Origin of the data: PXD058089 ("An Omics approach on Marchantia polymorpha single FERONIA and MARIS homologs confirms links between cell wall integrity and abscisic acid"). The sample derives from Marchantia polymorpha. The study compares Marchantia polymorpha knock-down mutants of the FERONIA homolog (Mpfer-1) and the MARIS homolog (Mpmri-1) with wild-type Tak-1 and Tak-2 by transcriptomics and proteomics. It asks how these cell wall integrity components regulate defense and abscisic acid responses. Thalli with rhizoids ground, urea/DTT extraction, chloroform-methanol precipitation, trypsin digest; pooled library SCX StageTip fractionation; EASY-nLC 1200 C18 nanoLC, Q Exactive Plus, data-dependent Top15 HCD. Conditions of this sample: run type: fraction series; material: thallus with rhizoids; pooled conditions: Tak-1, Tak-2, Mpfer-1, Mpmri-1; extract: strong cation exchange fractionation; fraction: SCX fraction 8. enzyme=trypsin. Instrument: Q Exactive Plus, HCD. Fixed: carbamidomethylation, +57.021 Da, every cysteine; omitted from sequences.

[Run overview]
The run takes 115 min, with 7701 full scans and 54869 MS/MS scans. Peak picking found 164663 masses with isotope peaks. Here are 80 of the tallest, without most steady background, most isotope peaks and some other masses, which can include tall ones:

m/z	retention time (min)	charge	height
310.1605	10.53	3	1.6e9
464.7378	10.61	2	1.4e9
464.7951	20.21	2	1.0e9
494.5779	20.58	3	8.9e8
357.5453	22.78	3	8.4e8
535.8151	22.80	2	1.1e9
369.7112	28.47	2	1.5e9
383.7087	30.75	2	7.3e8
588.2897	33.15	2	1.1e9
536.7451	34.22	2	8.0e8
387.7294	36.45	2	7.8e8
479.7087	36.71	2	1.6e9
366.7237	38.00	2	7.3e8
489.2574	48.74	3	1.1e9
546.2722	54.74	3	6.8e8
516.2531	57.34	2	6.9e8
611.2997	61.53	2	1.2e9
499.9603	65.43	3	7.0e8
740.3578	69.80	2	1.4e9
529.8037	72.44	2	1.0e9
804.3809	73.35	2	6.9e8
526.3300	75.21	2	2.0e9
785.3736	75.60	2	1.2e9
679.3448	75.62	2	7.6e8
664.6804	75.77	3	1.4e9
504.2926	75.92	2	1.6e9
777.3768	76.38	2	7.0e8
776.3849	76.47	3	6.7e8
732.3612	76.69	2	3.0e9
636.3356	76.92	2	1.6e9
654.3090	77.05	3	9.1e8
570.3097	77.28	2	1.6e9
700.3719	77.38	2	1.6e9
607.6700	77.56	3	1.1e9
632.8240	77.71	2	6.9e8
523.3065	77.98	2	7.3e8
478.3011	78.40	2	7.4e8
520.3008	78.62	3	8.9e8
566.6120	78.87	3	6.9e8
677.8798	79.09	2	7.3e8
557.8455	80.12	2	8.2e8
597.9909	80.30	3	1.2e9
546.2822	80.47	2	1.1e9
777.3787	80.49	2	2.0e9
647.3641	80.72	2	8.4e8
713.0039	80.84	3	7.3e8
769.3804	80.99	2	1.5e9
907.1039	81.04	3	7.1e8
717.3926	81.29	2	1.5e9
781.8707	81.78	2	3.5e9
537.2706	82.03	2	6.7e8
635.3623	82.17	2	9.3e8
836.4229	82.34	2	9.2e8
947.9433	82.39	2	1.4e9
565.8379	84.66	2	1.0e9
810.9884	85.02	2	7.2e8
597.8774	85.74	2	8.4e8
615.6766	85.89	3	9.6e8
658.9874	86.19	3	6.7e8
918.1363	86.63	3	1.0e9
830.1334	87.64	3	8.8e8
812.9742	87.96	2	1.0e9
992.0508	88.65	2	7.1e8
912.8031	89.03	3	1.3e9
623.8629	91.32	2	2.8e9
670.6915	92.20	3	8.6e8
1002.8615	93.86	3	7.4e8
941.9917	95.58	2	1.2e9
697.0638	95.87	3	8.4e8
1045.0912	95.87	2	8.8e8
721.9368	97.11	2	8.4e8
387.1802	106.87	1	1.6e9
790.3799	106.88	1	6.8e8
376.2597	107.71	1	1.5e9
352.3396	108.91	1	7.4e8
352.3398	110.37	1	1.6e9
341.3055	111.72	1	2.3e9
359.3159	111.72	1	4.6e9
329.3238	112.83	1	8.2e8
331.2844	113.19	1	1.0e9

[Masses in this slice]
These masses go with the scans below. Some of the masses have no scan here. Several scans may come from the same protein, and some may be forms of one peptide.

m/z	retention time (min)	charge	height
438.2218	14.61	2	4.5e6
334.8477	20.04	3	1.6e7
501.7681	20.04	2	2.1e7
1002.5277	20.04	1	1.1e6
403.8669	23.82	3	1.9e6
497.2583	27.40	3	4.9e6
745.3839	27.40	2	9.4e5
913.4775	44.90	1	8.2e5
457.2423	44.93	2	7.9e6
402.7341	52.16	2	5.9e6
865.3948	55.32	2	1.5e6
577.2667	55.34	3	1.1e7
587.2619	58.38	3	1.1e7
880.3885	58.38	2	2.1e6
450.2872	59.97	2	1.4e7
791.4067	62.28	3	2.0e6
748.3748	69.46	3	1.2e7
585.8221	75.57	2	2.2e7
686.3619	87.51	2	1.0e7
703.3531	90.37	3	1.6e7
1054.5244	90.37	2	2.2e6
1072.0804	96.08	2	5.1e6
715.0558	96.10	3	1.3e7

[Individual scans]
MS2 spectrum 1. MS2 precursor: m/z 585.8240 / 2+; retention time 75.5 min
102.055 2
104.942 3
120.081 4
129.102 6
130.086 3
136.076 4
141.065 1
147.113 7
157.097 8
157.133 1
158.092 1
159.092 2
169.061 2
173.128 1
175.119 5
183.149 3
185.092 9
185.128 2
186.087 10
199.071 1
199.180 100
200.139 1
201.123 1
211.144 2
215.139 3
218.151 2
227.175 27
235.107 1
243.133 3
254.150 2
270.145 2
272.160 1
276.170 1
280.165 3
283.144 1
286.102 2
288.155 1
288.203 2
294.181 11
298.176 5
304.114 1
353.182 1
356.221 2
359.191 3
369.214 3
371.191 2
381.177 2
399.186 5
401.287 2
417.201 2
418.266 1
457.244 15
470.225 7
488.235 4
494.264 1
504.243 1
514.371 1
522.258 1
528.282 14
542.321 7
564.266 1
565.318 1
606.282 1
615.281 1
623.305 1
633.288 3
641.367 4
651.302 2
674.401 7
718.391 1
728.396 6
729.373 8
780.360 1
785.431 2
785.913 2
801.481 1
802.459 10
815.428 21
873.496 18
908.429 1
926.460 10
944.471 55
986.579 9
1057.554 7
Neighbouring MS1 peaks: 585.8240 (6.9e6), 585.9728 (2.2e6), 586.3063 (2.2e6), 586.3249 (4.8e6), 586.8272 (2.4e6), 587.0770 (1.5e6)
Annotated peaks: 147.113 (y_1 +K) | 294.181 (y_2 +F) | 457.244 (y_3 +Y) | 528.282 (y_4 +A) | 641.367 (y_5 +I) | 728.396 (y_6 +S) | 815.428 (y_7 +S) | 944.471 (y_8 +E) | 1057.554 (y_9 +I) | 227.175 (b_2 +LI) | 356.221 (b_3 +E) | 129.102 (y_1-18) | 130.086 (y_1-17) | 276.170 (y_2-18) | 926.460 (y_8-18) | 199.180 (a_2) | 157.133 (int. IA-28) | 173.128 (int. SI-28) | 185.128 (int. IA) | 201.123 (int. SI) | 215.139 (int. IE-28) | 235.107 (int. AY) | 243.133 (int. IE) | 254.150 (int. SIA-18) | 270.145 (int. SSI-18) | 272.160 (int. SIA) | 286.102 (int. ESS-18) | 288.155 (int. SSI) | 304.114 (int. ESS) | 359.191 (int. SSIA) | 417.201 (int. IESS) | 102.055 (immonium E) | 120.081 (immonium F) | 136.076 (immonium Y)
Likeliest peptide: LIESSIAYFK
Chance of being right: 65%
Other contenders: LIESSLAYFK, probability 30%
Mass alone cannot separate the I and L versions.

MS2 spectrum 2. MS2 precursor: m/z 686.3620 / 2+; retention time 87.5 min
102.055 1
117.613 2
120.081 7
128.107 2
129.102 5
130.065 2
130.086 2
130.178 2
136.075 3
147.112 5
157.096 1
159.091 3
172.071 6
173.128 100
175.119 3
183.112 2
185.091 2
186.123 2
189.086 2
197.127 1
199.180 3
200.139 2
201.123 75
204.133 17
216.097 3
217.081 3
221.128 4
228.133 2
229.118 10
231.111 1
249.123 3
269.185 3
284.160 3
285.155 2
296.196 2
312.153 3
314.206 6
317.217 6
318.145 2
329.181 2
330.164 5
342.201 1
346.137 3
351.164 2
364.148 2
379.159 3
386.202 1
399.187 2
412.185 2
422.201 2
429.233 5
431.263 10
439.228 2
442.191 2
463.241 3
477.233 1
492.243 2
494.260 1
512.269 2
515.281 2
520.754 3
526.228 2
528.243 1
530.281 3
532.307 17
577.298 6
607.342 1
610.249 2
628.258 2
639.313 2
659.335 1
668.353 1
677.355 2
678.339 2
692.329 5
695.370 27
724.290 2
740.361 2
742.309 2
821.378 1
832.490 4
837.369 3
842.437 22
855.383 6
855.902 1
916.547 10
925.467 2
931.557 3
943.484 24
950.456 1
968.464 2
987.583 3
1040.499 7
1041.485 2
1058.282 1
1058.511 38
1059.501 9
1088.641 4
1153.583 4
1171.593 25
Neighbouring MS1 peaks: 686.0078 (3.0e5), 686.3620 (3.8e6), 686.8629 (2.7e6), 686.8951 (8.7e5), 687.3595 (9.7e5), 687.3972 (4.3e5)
Annotated peaks: 147.112 (y_1 +K) | 204.133 (y_2 +G) | 317.217 (y_3 +I) | 431.263 (y_4 +N) | 532.307 (y_5 +T) | 695.370 (y_6 +Y) | 842.437 (y_7 +F) | 943.484 (y_8 +T) | 1058.511 (y_9 +D) | 1171.593 (y_10 +L) | 201.123 (b_2 +SL) | 314.206 (b_3 +L) | 429.233 (b_4 +D) | 530.281 (b_5 +T) | 129.102 (y_1-18) | 130.086 (y_1-17) | 186.123 (y_2-18) | 515.281 (y_5-17) | 678.339 (y_6-17) | 925.467 (y_8-18) | 463.241 (y_8-18^2) | 1040.499 (y_9-18) | 1041.485 (y_9-17) | 520.754 (y_9-18^2) | 1153.583 (y_10-18) | 577.298 (y_10-18^2) | 183.112 (b_2-18) | 296.196 (b_3-18) | 512.269 (b_5-18) | 659.335 (b_6-18) | 173.128 (a_2) | 189.086 (int. DT-28) | 200.139 (int. NI-28) | 216.097 (int. TN) | 217.081 (int. DT) | 221.128 (int. TF-28) | 228.133 (int. NI) | 229.118 (int. LD) | 231.111 (int. TF-18) | 249.123 (int. TF) | 285.155 (int. NIG) | 312.153 (int. LDT-18) | 329.181 (int. TNI) | 330.164 (int. LDT) | 342.201 (int. LLD) | 346.137 (int. DTF-18) | 364.148 (int. DTF) | 379.159 (int. YTN) | 386.202 (int. TNIG) | 412.185 (int. TFY) | 477.233 (int. LDTF) | 492.243 (int. YTNI) | 526.228 (int. FYTN) | 120.081 (immonium F) | 136.075 (immonium Y)
Likeliest peptide: SLLDTFYTNIGK
Chance of being right: 99%
Other contenders: none found

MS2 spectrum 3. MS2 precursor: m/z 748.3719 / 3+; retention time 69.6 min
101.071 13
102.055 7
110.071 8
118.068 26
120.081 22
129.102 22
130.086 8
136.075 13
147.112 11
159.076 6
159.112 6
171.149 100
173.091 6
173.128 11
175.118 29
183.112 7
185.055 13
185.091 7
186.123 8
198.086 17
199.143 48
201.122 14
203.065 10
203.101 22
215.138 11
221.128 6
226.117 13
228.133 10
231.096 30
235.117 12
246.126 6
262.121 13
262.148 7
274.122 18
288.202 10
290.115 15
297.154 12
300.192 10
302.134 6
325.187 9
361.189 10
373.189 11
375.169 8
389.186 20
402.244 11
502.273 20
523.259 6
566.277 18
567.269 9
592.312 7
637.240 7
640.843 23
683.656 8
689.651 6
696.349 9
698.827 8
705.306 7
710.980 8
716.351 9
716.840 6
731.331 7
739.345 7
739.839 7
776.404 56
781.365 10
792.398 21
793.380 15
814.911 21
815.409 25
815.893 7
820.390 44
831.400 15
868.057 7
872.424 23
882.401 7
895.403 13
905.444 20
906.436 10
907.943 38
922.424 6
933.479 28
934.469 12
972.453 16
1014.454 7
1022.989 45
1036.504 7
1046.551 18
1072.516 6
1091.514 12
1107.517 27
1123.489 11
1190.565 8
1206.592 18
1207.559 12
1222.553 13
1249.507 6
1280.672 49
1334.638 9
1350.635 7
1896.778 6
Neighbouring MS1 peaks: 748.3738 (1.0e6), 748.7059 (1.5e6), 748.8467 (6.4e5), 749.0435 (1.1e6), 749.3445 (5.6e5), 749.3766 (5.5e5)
Annotated peaks: 175.118 (y_1 +R) | 523.259 (y_4 +QGY) | 820.390 (y_7 +APE) | 933.479 (y_8 +I) | 1046.551 (y_9 +L) | 592.312 (y_10^2 +H) | 1280.672 (y_11 +P) | 640.843 (y_11^2) | 814.911 (y_14^2 +GYQ) | 872.424 (y_15^2 +D) | 907.943 (y_16^2 +A) | 972.453 (y_17^2 +E) | 1022.989 (y_18^2 +T) | 1072.516 (y_19^2 +V) | 199.143 (b_2 +VV) | 300.192 (b_3 +T) | 696.349 (y_12-17^2) | 171.149 (a_2) | 302.134 (int. TEA) | 101.071 (immonium Q) | 102.055 (immonium E) | 110.071 (immonium H) | 136.075 (immonium Y) | 815.409 (y_14^2+i)
Likeliest peptide: VVTEADGYQPHLIAPEQGYR
Chance of being right: 99%
Other contenders: none found

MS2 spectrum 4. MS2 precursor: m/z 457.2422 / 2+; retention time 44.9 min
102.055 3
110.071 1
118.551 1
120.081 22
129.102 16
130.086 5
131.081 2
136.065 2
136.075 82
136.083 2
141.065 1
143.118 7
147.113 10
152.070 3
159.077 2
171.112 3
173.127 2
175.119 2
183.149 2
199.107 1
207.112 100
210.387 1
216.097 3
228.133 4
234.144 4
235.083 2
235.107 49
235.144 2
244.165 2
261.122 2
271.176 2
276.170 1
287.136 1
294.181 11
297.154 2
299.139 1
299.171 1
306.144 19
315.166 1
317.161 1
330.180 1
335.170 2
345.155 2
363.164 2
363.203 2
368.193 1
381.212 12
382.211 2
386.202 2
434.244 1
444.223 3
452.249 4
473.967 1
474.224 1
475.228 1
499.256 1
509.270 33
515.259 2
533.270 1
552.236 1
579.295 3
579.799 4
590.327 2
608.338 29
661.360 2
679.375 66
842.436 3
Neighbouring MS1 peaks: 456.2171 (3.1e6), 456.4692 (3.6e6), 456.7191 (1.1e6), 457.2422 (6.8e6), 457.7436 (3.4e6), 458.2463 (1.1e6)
Annotated peaks: 147.113 (y_1 +K) | 294.181 (y_2 +F) | 381.212 (y_3 +S) | 452.249 (y_4 +A) | 509.270 (y_5 +G) | 608.338 (y_6 +V) | 679.375 (y_7 +A) | 842.436 (y_8 +Y) | 235.107 (b_2 +AY) | 306.144 (b_3 +A) | 533.270 (b_6 +VGA) | 129.102 (y_1-18) | 130.086 (y_1-17) | 276.170 (y_2-18) | 363.203 (y_3-18) | 590.327 (y_6-18) | 661.360 (y_7-18) | 444.223 (b_5-18) | 515.259 (b_6-18) | 207.112 (a_2) | 131.081 (int. AS-28) | 141.065 (int. AS-18) | 143.118 (int. AV-28) | 159.077 (int. AS) | 171.112 (int. AV) | 216.097 (int. GAS) | 228.133 (int. AVG) | 299.171 (int. AVGA) | 315.166 (int. VGAS) | 363.164 (int. GASF) | 120.081 (immonium F) | 136.075 (immonium Y)
Likeliest peptide: AYAVGASFK
Chance of being right: 99%
Other contenders: none found

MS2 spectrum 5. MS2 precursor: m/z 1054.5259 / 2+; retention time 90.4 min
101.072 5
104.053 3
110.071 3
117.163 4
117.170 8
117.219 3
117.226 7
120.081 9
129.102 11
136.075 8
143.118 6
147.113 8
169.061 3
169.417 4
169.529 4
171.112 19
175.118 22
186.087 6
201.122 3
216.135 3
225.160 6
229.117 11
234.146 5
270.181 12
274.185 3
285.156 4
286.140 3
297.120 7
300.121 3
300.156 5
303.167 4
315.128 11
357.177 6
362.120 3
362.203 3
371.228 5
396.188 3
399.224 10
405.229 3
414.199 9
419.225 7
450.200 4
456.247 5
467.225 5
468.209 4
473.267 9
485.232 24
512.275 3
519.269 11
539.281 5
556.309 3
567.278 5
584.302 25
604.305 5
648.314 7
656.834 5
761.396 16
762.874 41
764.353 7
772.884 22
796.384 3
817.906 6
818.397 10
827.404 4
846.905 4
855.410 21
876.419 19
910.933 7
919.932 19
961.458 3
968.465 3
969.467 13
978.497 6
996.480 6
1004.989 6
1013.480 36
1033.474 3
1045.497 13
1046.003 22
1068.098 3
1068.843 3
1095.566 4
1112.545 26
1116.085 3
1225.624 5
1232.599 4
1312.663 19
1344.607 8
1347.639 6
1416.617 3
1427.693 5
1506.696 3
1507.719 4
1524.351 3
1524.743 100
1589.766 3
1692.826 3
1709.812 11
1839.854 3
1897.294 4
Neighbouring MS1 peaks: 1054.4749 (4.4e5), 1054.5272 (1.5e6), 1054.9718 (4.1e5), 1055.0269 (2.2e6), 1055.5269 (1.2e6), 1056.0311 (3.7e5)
Annotated peaks: 175.118 (y_1 +R) | 274.185 (y_2 +V) | 405.229 (y_3 +M) | 519.269 (y_4 +N) | 648.314 (y_5 +E) | 761.396 (y_6 +I) | 876.419 (y_7 +D) | 1013.480 (y_8 +H) | 1112.545 (y_9 +V) | 1225.624 (y_10 +I) | 1312.663 (y_11 +S) | 656.834 (y_11^2) | 1427.693 (y_12 +D) | 1524.743 (y_13 +P) | 762.874 (y_13^2) | 1709.812 (y_15 +GQ) | 855.410 (y_15^2) | 919.932 (y_16^2 +E) | 969.467 (y_17^2 +V) | 1004.989 (y_18^2 +A) | 171.112 (b_2 +VA) | 270.181 (b_3 +V) | 399.224 (b_4 +E) | 456.247 (b_5 +G) | 584.302 (b_6 +Q) | 796.384 (b_8 +PD) | 1095.566 (b_11 +SIV) | 1347.639 (b_13 +HD) | 1589.766 (b_15 +IE) | 604.305 (y_10-18^2) | 1507.719 (y_13-17) | 817.906 (y_14-18^2) | 818.397 (y_14-17^2) | 846.905 (y_15-17^2) | 910.933 (y_16-18^2) | 567.278 (b_6-17) | 978.497 (b_10-18) | 143.118 (a_2) | 371.228 (a_4) | 556.309 (a_6) | 1046.003 (prec-17^2) | 186.087 (int. GQ) | 201.122 (int. SI) | 229.117 (int. VE) | 286.140 (int. VEG) | 297.120 (int. EGQ-18) | 300.156 (int. AVE) | 315.128 (int. EGQ) | 357.177 (int. IEN) | 414.199 (int. VEGQ) | 101.072 (immonium Q) | 104.053 (immonium M) | 110.071 (immonium H)
Likeliest peptide: VAVEGQPDSIVHDIENMVR
Chance of being right: 99%
Other contenders: none found

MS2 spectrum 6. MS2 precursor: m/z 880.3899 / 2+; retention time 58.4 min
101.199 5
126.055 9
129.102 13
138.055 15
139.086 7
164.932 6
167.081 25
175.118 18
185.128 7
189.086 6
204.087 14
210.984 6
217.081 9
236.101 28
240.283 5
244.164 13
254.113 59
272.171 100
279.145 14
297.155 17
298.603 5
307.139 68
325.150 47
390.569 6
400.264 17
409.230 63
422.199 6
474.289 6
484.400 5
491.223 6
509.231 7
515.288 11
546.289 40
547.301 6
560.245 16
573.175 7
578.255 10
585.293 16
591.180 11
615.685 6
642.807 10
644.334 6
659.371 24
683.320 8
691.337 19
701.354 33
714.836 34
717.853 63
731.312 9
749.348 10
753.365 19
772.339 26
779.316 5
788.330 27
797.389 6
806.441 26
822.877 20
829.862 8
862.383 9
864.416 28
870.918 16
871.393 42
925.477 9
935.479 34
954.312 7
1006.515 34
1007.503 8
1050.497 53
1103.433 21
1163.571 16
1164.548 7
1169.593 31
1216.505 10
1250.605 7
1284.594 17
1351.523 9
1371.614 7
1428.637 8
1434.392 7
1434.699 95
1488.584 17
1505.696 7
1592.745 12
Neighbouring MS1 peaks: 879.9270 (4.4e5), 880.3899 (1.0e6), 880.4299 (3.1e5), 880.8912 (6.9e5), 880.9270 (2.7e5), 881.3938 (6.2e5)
Annotated peaks: 175.118 (y_1 +R) | 272.171 (y_2 +P) | 409.230 (y_3 +H) | 546.289 (y_4 +H) | 659.371 (y_5 +L) | 806.441 (y_6 +F) | 935.479 (y_7 +E) | 1006.515 (y_8 +A) | 1169.593 (y_9 +Y) | 585.293 (y_9^2) | 1284.594 (y_10 +D) | 642.807 (y_10^2) | 714.836 (y_12^2 +GS) | 772.339 (y_13^2 +D) | 829.862 (y_14^2 +D) | 217.081 (b_2 +TD) | 591.180 (b_6) | 1351.523 (b_12) | 1488.584 (b_13 +H) | 573.175 (b_6-18) | 189.086 (a_2)
Likeliest peptide: TDDGSDYAEFLHHPR
Chance of being right: 99%
Other contenders: none found

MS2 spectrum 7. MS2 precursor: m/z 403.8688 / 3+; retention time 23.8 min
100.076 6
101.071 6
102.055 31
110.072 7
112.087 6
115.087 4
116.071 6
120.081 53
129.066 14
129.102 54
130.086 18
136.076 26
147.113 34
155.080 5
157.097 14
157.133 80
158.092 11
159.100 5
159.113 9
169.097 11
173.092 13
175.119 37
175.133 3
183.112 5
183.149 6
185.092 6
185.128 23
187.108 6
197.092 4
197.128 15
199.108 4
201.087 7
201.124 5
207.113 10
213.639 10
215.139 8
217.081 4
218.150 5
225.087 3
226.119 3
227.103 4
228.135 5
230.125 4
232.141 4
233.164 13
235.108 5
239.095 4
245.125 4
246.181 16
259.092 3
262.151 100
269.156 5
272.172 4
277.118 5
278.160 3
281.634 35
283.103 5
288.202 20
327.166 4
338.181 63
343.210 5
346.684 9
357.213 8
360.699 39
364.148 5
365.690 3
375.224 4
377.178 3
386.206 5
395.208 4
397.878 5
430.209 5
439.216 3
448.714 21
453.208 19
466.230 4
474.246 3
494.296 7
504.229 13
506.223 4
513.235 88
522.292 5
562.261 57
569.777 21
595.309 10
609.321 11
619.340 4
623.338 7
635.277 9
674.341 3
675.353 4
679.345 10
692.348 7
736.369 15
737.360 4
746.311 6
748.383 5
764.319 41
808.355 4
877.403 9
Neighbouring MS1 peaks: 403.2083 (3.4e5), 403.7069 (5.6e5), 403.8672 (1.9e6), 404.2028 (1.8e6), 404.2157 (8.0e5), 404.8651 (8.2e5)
Annotated peaks: 175.119 (y_1 +R) | 262.151 (y_2 +S) | 377.178 (y_3 +D) | 506.223 (y_4 +E) | 448.714 (y_7^2 +AYR) | 513.235 (y_8^2 +E) | 569.777 (y_9^2 +L) | 185.128 (b_2 +AL) | 158.092 (y_1-17) | 245.125 (y_2-17) | 808.355 (y_6-17) | 504.229 (y_8-18^2) | 157.133 (a_2) | 364.148 (int. EAY) | 102.055 (immonium E) | 112.087 (immonium R-17) | 136.076 (immonium Y)
Likeliest peptide: ALEAYREDSR
Chance of being right: 90%
Other contenders: none found

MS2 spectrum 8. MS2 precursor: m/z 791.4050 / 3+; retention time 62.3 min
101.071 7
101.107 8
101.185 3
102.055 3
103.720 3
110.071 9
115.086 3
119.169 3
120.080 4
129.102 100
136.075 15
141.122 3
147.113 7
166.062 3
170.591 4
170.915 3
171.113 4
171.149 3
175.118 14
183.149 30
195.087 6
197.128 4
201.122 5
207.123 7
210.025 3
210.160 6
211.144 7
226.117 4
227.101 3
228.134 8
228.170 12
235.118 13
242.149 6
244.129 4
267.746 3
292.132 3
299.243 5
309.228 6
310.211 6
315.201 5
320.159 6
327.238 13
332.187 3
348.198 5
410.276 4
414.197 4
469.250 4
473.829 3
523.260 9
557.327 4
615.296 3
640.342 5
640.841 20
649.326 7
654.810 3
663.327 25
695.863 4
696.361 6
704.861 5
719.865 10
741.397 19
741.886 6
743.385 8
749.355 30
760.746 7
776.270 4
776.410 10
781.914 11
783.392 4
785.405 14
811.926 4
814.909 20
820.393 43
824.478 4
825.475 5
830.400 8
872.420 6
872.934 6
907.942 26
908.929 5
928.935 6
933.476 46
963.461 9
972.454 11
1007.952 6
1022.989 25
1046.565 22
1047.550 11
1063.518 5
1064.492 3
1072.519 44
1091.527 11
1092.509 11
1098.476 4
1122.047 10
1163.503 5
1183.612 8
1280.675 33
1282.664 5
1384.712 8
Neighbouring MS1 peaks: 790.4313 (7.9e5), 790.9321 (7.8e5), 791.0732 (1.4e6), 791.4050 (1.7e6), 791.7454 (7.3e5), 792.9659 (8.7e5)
Annotated peaks: 175.118 (y_1 +R) | 523.260 (y_4 +QGY) | 749.355 (y_6 +PE) | 820.393 (y_7 +A) | 933.476 (y_8 +I) | 1046.565 (y_9 +L) | 1183.612 (y_10 +H) | 1280.675 (y_11 +P) | 640.841 (y_11^2) | 704.861 (y_12^2 +Q) | 814.909 (y_14^2 +GY) | 872.420 (y_15^2 +D) | 907.942 (y_16^2 +A) | 972.454 (y_17^2 +E) | 1022.989 (y_18^2 +T) | 1072.519 (y_19^2 +V) | 1122.047 (y_20^2 +V) | 228.170 (b_2 +KV) | 327.238 (b_3 +V) | 557.327 (b_5 +TE) | 743.385 (b_7 +AD) | 963.461 (b_9 +GY) | 1091.527 (b_10 +Q) | 663.327 (b_12^2 +PH) | 719.865 (b_13^2 +L) | 776.410 (b_14^2 +I) | 811.926 (b_15^2 +A) | 695.863 (y_12-18^2) | 696.361 (y_12-17^2) | 1063.518 (y_19-18^2) | 210.160 (b_2-18) | 211.144 (b_2-17) | 309.228 (b_3-18) | 310.211 (b_3-17) | 410.276 (b_4-18) | 783.392 (b_8-17) | 654.810 (b_12-17^2) | 101.107 (a_1) | 299.243 (a_3) | 201.122 (int. VT) | 207.123 (int. PH-28) | 226.117 (int. QP) | 227.101 (int. PE) | 235.118 (int. PH) | 348.198 (int. PHL) | 101.071 (immonium Q) | 102.055 (immonium E) | 110.071 (immonium H) | 136.075 (immonium Y)
Likeliest peptide: KVVTEADGYQPHLIAPEQGYR with an M+1 precursor
Chance of being right: 99%
Other contenders: none found

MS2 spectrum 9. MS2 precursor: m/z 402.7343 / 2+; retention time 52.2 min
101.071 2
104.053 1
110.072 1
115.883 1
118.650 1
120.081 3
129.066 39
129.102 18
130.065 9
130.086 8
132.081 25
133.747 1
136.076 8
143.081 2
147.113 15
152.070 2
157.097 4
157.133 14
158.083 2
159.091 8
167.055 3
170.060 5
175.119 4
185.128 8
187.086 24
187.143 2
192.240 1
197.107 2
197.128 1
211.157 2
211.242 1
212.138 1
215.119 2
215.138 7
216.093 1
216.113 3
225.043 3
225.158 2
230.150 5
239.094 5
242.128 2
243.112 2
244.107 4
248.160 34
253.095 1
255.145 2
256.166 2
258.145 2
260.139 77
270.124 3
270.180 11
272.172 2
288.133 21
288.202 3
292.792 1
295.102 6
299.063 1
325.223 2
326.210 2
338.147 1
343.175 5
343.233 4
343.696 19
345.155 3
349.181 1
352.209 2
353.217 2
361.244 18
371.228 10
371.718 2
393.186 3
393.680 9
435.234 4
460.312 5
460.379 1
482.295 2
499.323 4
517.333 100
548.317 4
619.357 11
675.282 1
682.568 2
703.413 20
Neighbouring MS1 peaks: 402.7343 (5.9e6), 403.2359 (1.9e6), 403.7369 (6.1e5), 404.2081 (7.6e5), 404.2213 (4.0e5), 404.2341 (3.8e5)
Annotated peaks: 147.113 (y_1 +K) | 248.160 (y_2 +T) | 361.244 (y_3 +L) | 460.312 (y_4 +V) | 517.333 (y_5 +G) | 703.413 (y_6 +W) | 352.209 (y_6^2) | 288.133 (b_2 +TW) | 345.155 (b_3 +G) | 129.102 (y_1-18) | 130.086 (y_1-17) | 230.150 (y_2-18) | 343.233 (y_3-18) | 499.323 (y_5-18) | 343.696 (y_6-17^2) | 270.124 (b_2-18) | 260.139 (a_2) | 157.097 (int. GV) | 187.143 (int. LT-28) | 197.128 (int. LT-18) | 215.138 (int. LT) | 216.113 (int. WG-28) | 244.107 (int. WG) | 270.180 (int. GVL) | 343.175 (int. WGV) | 371.228 (int. GVLT) | 159.091 (immonium W)
Likeliest peptide: TWGVLTK
Chance of being right: 99%
Other contenders: none found

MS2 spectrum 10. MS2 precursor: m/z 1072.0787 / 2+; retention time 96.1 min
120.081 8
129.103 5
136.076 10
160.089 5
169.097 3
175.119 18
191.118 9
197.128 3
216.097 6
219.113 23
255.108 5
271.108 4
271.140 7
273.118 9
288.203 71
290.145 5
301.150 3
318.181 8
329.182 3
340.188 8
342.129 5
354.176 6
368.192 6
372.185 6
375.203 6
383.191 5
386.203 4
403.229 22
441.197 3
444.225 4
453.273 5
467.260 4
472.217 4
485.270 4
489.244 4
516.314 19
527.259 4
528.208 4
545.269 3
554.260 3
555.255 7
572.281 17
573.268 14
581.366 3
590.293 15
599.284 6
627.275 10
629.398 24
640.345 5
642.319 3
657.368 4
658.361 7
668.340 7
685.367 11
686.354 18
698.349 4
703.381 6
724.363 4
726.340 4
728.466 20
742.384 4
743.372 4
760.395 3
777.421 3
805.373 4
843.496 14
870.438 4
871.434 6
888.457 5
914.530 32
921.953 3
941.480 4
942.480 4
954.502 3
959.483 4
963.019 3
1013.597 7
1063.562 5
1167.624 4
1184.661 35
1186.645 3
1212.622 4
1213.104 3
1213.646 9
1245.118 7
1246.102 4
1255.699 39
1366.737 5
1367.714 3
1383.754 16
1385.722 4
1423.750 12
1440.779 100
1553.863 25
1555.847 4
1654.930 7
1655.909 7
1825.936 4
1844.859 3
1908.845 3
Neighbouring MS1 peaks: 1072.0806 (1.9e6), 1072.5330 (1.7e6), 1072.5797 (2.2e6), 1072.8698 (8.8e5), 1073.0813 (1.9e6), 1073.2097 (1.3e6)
Annotated peaks: 175.119 (y_1 +R) | 288.203 (y_2 +L) | 403.229 (y_3 +D) | 516.314 (y_4 +L) | 629.398 (y_5 +L) | 728.466 (y_6 +V) | 843.496 (y_7 +D) | 914.530 (y_8 +A) | 1013.597 (y_9 +V) | 1184.661 (y_11 +NG) | 1255.699 (y_12 +A) | 1383.754 (y_13 +Q) | 1440.779 (y_14 +G) | 1553.863 (y_15 +I) | 963.019 (y_19^2) | 219.113 (b_2 +AF) | 318.181 (b_3 +V) | 375.203 (b_4 +G) | 489.244 (b_5 +N) | 590.293 (b_6 +T) | 703.381 (b_7 +I) | 760.395 (b_8 +G) | 888.457 (b_9 +Q) | 386.203 (y_3-17) | 1366.737 (y_13-17) | 1423.750 (y_14-17) | 472.217 (b_5-17) | 572.281 (b_6-18) | 573.268 (b_6-17) | 685.367 (b_7-18) | 686.354 (b_7-17) | 742.384 (b_8-18) | 743.372 (b_8-17) | 870.438 (b_9-18) | 871.434 (b_9-17) | 941.480 (b_10-18) | 191.118 (a_2) | 1063.562 (prec-17^2) | 216.097 (int. NT) | 255.108 (int. GNT-18) | 271.140 (int. VGN) | 273.118 (int. GNT) | 329.182 (int. NTI) | 372.185 (int. VGNT) | 120.081 (immonium F) | 942.480 (b_10-18+i)
Likeliest peptide: AFVGNTIGQANGVADVLLDLR
Chance of being right: 99%
Other contenders: none found

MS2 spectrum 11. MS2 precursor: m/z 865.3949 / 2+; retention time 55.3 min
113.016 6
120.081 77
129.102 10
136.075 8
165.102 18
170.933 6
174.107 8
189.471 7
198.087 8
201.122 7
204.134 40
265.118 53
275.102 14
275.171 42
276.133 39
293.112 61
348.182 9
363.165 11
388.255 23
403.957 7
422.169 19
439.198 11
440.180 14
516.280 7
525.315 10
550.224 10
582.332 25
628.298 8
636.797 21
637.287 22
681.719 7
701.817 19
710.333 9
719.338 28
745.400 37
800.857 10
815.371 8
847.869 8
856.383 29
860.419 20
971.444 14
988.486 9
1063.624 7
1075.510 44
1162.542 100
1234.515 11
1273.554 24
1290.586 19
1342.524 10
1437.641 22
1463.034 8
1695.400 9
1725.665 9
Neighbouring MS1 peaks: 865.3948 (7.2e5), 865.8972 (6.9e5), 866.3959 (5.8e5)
Annotated peaks: 204.134 (y_2 +GK) | 275.171 (y_3 +A) | 388.255 (y_4 +L) | 525.315 (y_5 +H) | 582.332 (y_6 +G) | 745.400 (y_7 +Y) | 860.419 (y_8 +D) | 988.486 (y_9 +Q) | 1075.510 (y_10 +S) | 1162.542 (y_11 +S) | 1290.586 (y_12 +Q) | 719.338 (y_13^2 +F) | 293.112 (b_2 +EY) | 440.180 (b_3 +F) | 1342.524 (b_11) | 129.102 (y_1-18) | 971.444 (y_9-17) | 636.797 (y_12-18^2) | 637.287 (y_12-17^2) | 710.333 (y_13-18^2) | 275.102 (b_2-18) | 422.169 (b_3-18) | 550.224 (b_4-18) | 265.118 (a_2) | 856.383 (prec-18^2) | 276.133 (int. FQ) | 363.165 (int. FQS) | 439.198 (int. YFQ) | 120.081 (immonium F) | 136.075 (immonium Y)
Likeliest peptide: EYFQSSQDYGHLAGK
Chance of being right: 99%
Other contenders: none found

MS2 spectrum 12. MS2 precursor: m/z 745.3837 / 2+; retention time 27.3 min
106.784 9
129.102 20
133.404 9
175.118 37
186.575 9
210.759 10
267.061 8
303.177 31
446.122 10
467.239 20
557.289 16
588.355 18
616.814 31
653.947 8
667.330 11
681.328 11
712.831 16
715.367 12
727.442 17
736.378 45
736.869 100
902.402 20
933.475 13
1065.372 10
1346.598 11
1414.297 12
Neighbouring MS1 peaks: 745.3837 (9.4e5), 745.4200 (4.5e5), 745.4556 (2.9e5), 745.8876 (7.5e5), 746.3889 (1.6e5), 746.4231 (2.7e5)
Annotated peaks: 175.118 (y_1 +R) | 588.355 (y_5) | 933.475 (y_8 +ETD) | 467.239 (y_8^2) | 616.814 (y_11^2 +IAD) | 681.328 (y_12^2 +E) | 557.289 (b_5) | 902.402 (b_8 +ETD) | 736.378 (prec-18^2) | 736.869 (prec-17^2)
Likeliest peptide: KEIADETDRVTGR
Chance of being right: 90%
Other contenders: none found

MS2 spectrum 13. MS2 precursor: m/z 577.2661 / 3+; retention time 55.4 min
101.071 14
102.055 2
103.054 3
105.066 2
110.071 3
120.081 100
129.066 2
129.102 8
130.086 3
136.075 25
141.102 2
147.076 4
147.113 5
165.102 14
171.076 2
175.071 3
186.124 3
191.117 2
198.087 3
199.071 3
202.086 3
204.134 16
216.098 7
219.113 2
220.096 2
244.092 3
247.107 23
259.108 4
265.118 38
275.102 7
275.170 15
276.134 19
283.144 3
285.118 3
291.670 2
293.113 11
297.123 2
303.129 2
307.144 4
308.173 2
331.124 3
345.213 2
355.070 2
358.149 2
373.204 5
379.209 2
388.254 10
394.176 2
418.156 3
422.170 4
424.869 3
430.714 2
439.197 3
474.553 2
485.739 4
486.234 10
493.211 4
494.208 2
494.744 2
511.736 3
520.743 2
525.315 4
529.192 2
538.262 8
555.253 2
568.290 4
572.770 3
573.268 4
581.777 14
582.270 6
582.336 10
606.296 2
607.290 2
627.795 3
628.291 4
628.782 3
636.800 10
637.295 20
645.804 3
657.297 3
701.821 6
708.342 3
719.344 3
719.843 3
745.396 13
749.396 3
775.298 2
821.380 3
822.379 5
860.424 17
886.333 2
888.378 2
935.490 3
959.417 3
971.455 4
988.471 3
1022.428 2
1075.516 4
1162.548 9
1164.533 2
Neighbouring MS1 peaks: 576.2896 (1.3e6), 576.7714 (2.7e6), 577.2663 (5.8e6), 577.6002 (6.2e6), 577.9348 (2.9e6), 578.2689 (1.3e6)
The same neutral mass as scan 11, in a different charge state and at about the same time. Shared peaks include that scan's y_4, y_5, y_6, y_7, y_8, y_10, y_11 and y_13^2.
Annotated peaks: 147.113 (y_1 +K) | 204.134 (y_2 +G) | 275.170 (y_3 +A) | 388.254 (y_4 +L) | 525.315 (y_5 +H) | 582.336 (y_6 +G) | 291.670 (y_6^2) | 745.396 (y_7 +Y) | 373.204 (y_7^2) | 860.424 (y_8 +D) | 430.714 (y_8^2) | 494.744 (y_9^2 +Q) | 1075.516 (y_10 +S) | 538.262 (y_10^2) | 1162.548 (y_11 +S) | 581.777 (y_11^2) | 645.804 (y_12^2 +Q) | 719.344 (y_13^2 +F) | 293.113 (b_2 +EY) | 129.102 (y_1-18) | 130.086 (y_1-17) | 186.124 (y_2-18) | 971.455 (y_9-17) | 485.739 (y_9-18^2) | 486.234 (y_9-17^2) | 572.770 (y_11-18^2) | 573.268 (y_11-17^2) | 636.800 (y_12-18^2) | 637.295 (y_12-17^2) | 275.102 (b_2-18) | 422.170 (b_3-18) | 102.055 (a_1) | 265.118 (a_2) | 129.066 (int. AG) | 147.076 (int. SS-28) | 175.071 (int. SS) | 198.087 (int. QS-18) | 216.098 (int. QS) | 244.092 (int. QD) | 276.134 (int. FQ) | 285.118 (int. QSS-18) | 303.129 (int. QSS) | 308.173 (int. GHL) | 331.124 (int. SQD) | 358.149 (int. YGH) | 379.209 (int. GHLA) | 418.156 (int. SSQD) | 439.197 (int. YFQ) | 101.071 (immonium Q) | 110.071 (immonium H) | 120.081 (immonium F) | 136.075 (immonium Y) | 719.843 (y_13^2+i)
Likeliest peptide: EYFQSSQDYGHLAGK
Chance of being right: 99%
Other contenders: none found

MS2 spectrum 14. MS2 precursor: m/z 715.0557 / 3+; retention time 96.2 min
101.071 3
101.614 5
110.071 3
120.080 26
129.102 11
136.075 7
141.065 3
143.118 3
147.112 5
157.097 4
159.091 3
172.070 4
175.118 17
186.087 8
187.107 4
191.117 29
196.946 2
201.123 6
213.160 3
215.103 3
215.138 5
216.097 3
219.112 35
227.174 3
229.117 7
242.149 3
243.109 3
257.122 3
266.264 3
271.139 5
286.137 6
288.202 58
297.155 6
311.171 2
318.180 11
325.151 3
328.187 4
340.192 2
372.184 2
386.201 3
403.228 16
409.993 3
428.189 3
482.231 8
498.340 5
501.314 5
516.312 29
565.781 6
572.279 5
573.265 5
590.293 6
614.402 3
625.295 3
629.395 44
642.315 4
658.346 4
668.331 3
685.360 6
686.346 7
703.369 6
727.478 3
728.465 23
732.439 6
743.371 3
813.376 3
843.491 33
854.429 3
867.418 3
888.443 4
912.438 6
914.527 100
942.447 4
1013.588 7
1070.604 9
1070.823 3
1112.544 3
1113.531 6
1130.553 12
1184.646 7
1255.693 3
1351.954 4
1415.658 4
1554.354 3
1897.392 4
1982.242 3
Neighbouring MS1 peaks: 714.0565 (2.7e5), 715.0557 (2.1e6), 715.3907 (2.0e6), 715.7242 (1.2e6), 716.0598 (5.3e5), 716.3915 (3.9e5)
Same neutral mass as scan 10, at another charge and at about the same time. Shared peaks include that scan's y_3, y_4, y_5, y_6, y_7, y_8, y_9 and y_12.
Annotated peaks: 175.118 (y_1 +R) | 288.202 (y_2 +L) | 403.228 (y_3 +D) | 516.312 (y_4 +L) | 629.395 (y_5 +L) | 728.465 (y_6 +V) | 843.491 (y_7 +D) | 914.527 (y_8 +A) | 1013.588 (y_9 +V) | 1255.693 (y_12 +ANG) | 219.112 (b_2 +AF) | 318.180 (b_3 +V) | 590.293 (b_6 +GNT) | 703.369 (b_7 +I) | 1130.553 (b_12) | 386.201 (y_3-17) | 572.279 (b_6-18) | 573.265 (b_6-17) | 685.360 (b_7-18) | 686.346 (b_7-17) | 743.371 (b_8-17) | 1112.544 (b_12-18) | 1113.531 (b_12-17) | 191.117 (a_2) | 129.102 (int. VG-28) | 157.097 (int. VG) | 172.070 (int. GN) | 186.087 (int. GQ) | 187.107 (int. DV-28) | 201.123 (int. LD-28) | 213.160 (int. VL) | 215.103 (int. DV) | 215.138 (int. TI) | 216.097 (int. NT) | 227.174 (int. LL) | 229.117 (int. LD) | 243.109 (int. ANG) | 257.122 (int. GQA) | 271.139 (int. VGN) | 286.137 (int. VAD) | 328.187 (int. DVL) | 372.184 (int. VGNT) | 101.071 (immonium Q) | 120.080 (immonium F)
Likeliest peptide: AFVGNTIGQANGVADVLLDLR
Chance of being right: 99%
Other contenders: none found

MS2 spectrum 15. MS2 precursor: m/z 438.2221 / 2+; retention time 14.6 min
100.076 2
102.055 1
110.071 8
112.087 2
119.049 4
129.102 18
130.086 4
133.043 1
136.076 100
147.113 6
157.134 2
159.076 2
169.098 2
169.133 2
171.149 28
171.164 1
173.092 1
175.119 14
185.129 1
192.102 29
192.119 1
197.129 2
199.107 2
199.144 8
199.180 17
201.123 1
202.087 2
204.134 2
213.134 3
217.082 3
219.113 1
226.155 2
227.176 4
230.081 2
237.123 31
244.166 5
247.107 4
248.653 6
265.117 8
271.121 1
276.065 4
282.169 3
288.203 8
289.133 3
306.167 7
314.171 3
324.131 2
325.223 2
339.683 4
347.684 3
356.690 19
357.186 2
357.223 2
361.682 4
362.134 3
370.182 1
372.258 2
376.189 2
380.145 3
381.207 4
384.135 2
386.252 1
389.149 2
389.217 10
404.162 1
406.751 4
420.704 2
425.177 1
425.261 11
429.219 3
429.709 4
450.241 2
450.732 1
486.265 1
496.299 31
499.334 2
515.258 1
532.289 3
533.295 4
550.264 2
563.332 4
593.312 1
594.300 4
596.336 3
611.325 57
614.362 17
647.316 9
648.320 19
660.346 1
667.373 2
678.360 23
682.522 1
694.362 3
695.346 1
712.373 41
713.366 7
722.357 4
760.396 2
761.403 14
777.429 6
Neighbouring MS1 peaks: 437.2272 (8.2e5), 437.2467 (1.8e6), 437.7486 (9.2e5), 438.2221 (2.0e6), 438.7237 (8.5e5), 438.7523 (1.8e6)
Annotated peaks: 175.119 (y_1 +R) | 288.203 (y_2 +L) | 425.261 (y_3 +H) | 496.299 (y_4 +A) | 248.653 (y_4^2) | 611.325 (y_5 +D) | 306.167 (y_5^2) | 712.373 (y_6 +T) | 356.690 (y_6^2) | 265.117 (b_2 +YT) | 380.145 (b_3 +D) | 593.312 (y_5-18) | 594.300 (y_5-17) | 694.362 (y_6-18) | 695.346 (y_6-17) | 347.684 (y_6-18^2) | 247.107 (b_2-18) | 362.134 (b_3-18) | 237.123 (a_2) | 429.219 (prec-18^2) | 429.709 (prec-17^2) | 217.082 (int. TD) | 324.131 (int. DAH) | 425.177 (int. TDAH) | 110.071 (immonium H) | 112.087 (immonium R-17) | 136.076 (immonium Y)
Likeliest peptide: YTDAHLR
Chance of being right: 99%
Other contenders: none found

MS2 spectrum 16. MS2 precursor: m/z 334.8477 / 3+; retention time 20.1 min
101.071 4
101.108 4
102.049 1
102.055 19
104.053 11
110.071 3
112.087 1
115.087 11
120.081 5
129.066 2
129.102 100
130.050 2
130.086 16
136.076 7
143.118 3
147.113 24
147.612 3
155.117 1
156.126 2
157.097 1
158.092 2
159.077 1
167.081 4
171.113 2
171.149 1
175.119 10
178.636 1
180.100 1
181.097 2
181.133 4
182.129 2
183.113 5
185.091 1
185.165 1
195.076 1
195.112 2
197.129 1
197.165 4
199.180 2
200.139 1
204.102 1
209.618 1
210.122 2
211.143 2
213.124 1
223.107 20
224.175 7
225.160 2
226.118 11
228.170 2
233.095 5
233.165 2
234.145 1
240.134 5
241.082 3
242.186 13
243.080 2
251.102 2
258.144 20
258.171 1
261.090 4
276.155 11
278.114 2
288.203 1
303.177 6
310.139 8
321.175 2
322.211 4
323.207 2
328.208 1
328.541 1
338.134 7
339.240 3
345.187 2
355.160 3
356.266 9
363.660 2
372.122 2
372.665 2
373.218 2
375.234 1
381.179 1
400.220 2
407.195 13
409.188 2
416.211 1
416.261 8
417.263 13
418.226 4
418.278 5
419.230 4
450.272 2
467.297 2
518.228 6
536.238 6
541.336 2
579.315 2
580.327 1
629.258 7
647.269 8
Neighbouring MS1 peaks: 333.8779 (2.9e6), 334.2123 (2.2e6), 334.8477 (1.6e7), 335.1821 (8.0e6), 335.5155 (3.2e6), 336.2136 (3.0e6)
Annotated peaks: 147.113 (y_1 +K) | 276.155 (y_2 +E) | 407.195 (y_3 +M) | 204.102 (y_3^2) | 536.238 (y_4 +E) | 381.179 (y_6^2 +PQ) | 242.186 (b_2 +KL) | 339.240 (b_3 +P) | 467.297 (b_4 +Q) | 129.102 (y_1-18) | 130.086 (y_1-17) | 258.144 (y_2-18) | 518.228 (y_4-18) | 647.269 (y_5-17) | 372.665 (y_6-17^2) | 224.175 (b_2-18) | 225.160 (b_2-17) | 322.211 (b_3-17) | 450.272 (b_4-17) | 579.315 (b_5-17) | 101.108 (a_1) | 355.160 (int. PQE) | 101.071 (immonium Q) | 102.055 (immonium E) | 104.053 (immonium M)
Likeliest peptide: KLPQEMEK
Chance of being right: 99%
Other contenders: none found

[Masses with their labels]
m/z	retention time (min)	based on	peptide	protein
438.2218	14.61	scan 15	YTDAHLR	Dynamin-type G domain-containing protein (A0A176VES3)
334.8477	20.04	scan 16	KLPQEMEK	Dynamin-type G domain-containing protein (A0A176VES3)
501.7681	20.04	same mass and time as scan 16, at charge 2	KLPQEMEK	Dynamin-type G domain-containing protein (A0A176VES3)
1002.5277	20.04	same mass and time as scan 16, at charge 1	KLPQEMEK	Dynamin-type G domain-containing protein (A0A176VES3)
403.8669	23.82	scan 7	ALEAYREDSR	Dynamin-type G domain-containing protein (A0A176VES3)
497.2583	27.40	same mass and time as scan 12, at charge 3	KEIADETDRVTGR	Dynamin-type G domain-containing protein (A0A176VES3)
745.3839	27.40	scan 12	KEIADETDRVTGR	Dynamin-type G domain-containing protein (A0A176VES3)
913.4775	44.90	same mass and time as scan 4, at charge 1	AYAVGASFK	Dynamin-type G domain-containing protein (A0A176VES3)
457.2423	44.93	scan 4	AYAVGASFK	Dynamin-type G domain-containing protein (A0A176VES3)
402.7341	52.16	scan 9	TWGVLTK	Dynamin-type G domain-containing protein (A0A176VES3)
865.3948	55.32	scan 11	EYFQSSQDYGHLAGK	Dynamin-type G domain-containing protein (A0A176VES3)
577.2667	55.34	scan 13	EYFQSSQDYGHLAGK	Dynamin-type G domain-containing protein (A0A176VES3)
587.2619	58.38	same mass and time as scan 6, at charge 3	TDDGSDYAEFLHHPR	Dynamin-type G domain-containing protein (A0A176VES3)
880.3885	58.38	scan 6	TDDGSDYAEFLHHPR	Dynamin-type G domain-containing protein (A0A176VES3)
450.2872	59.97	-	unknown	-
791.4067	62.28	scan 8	KVVTEADGYQPHLIAPEQGYR with an M+1 precursor	Dynamin-type G domain-containing protein (A0A176VES3)
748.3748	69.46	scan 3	VVTEADGYQPHLIAPEQGYR	Dynamin-type G domain-containing protein (A0A176VES3)
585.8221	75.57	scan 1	LIESSIAYFK (I or L uncertain)	Dynamin-type G domain-containing protein (A0A176VES3)
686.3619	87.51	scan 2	SLLDTFYTNIGK	Dynamin-type G domain-containing protein (A0A176VES3)
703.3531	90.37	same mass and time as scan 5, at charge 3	VAVEGQPDSIVHDIENMVR	Dynamin-type G domain-containing protein (A0A176VES3)
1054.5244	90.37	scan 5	VAVEGQPDSIVHDIENMVR	Dynamin-type G domain-containing protein (A0A176VES3)
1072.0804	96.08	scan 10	AFVGNTIGQANGVADVLLDLR	Dynamin-type G domain-containing protein (A0A176VES3)
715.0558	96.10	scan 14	AFVGNTIGQANGVADVLLDLR	Dynamin-type G domain-containing protein (A0A176VES3)

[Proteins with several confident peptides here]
- Scans 1, 2, 3, 4, 5, 6, 7, 8, 9, 10, 11, 12, 13, 14, 15 and 16: 14 peptides of Dynamin-type G domain-containing protein (AXG93_3426s1280, A0A176VES3). These scans cover residues 79-93, 104-116, 148-166, 205-211, 262-276, 387-407, 409-418, 463-472, 493-500, 512-518, 554-565, 847-867 and 906-914 of its 1064 residues.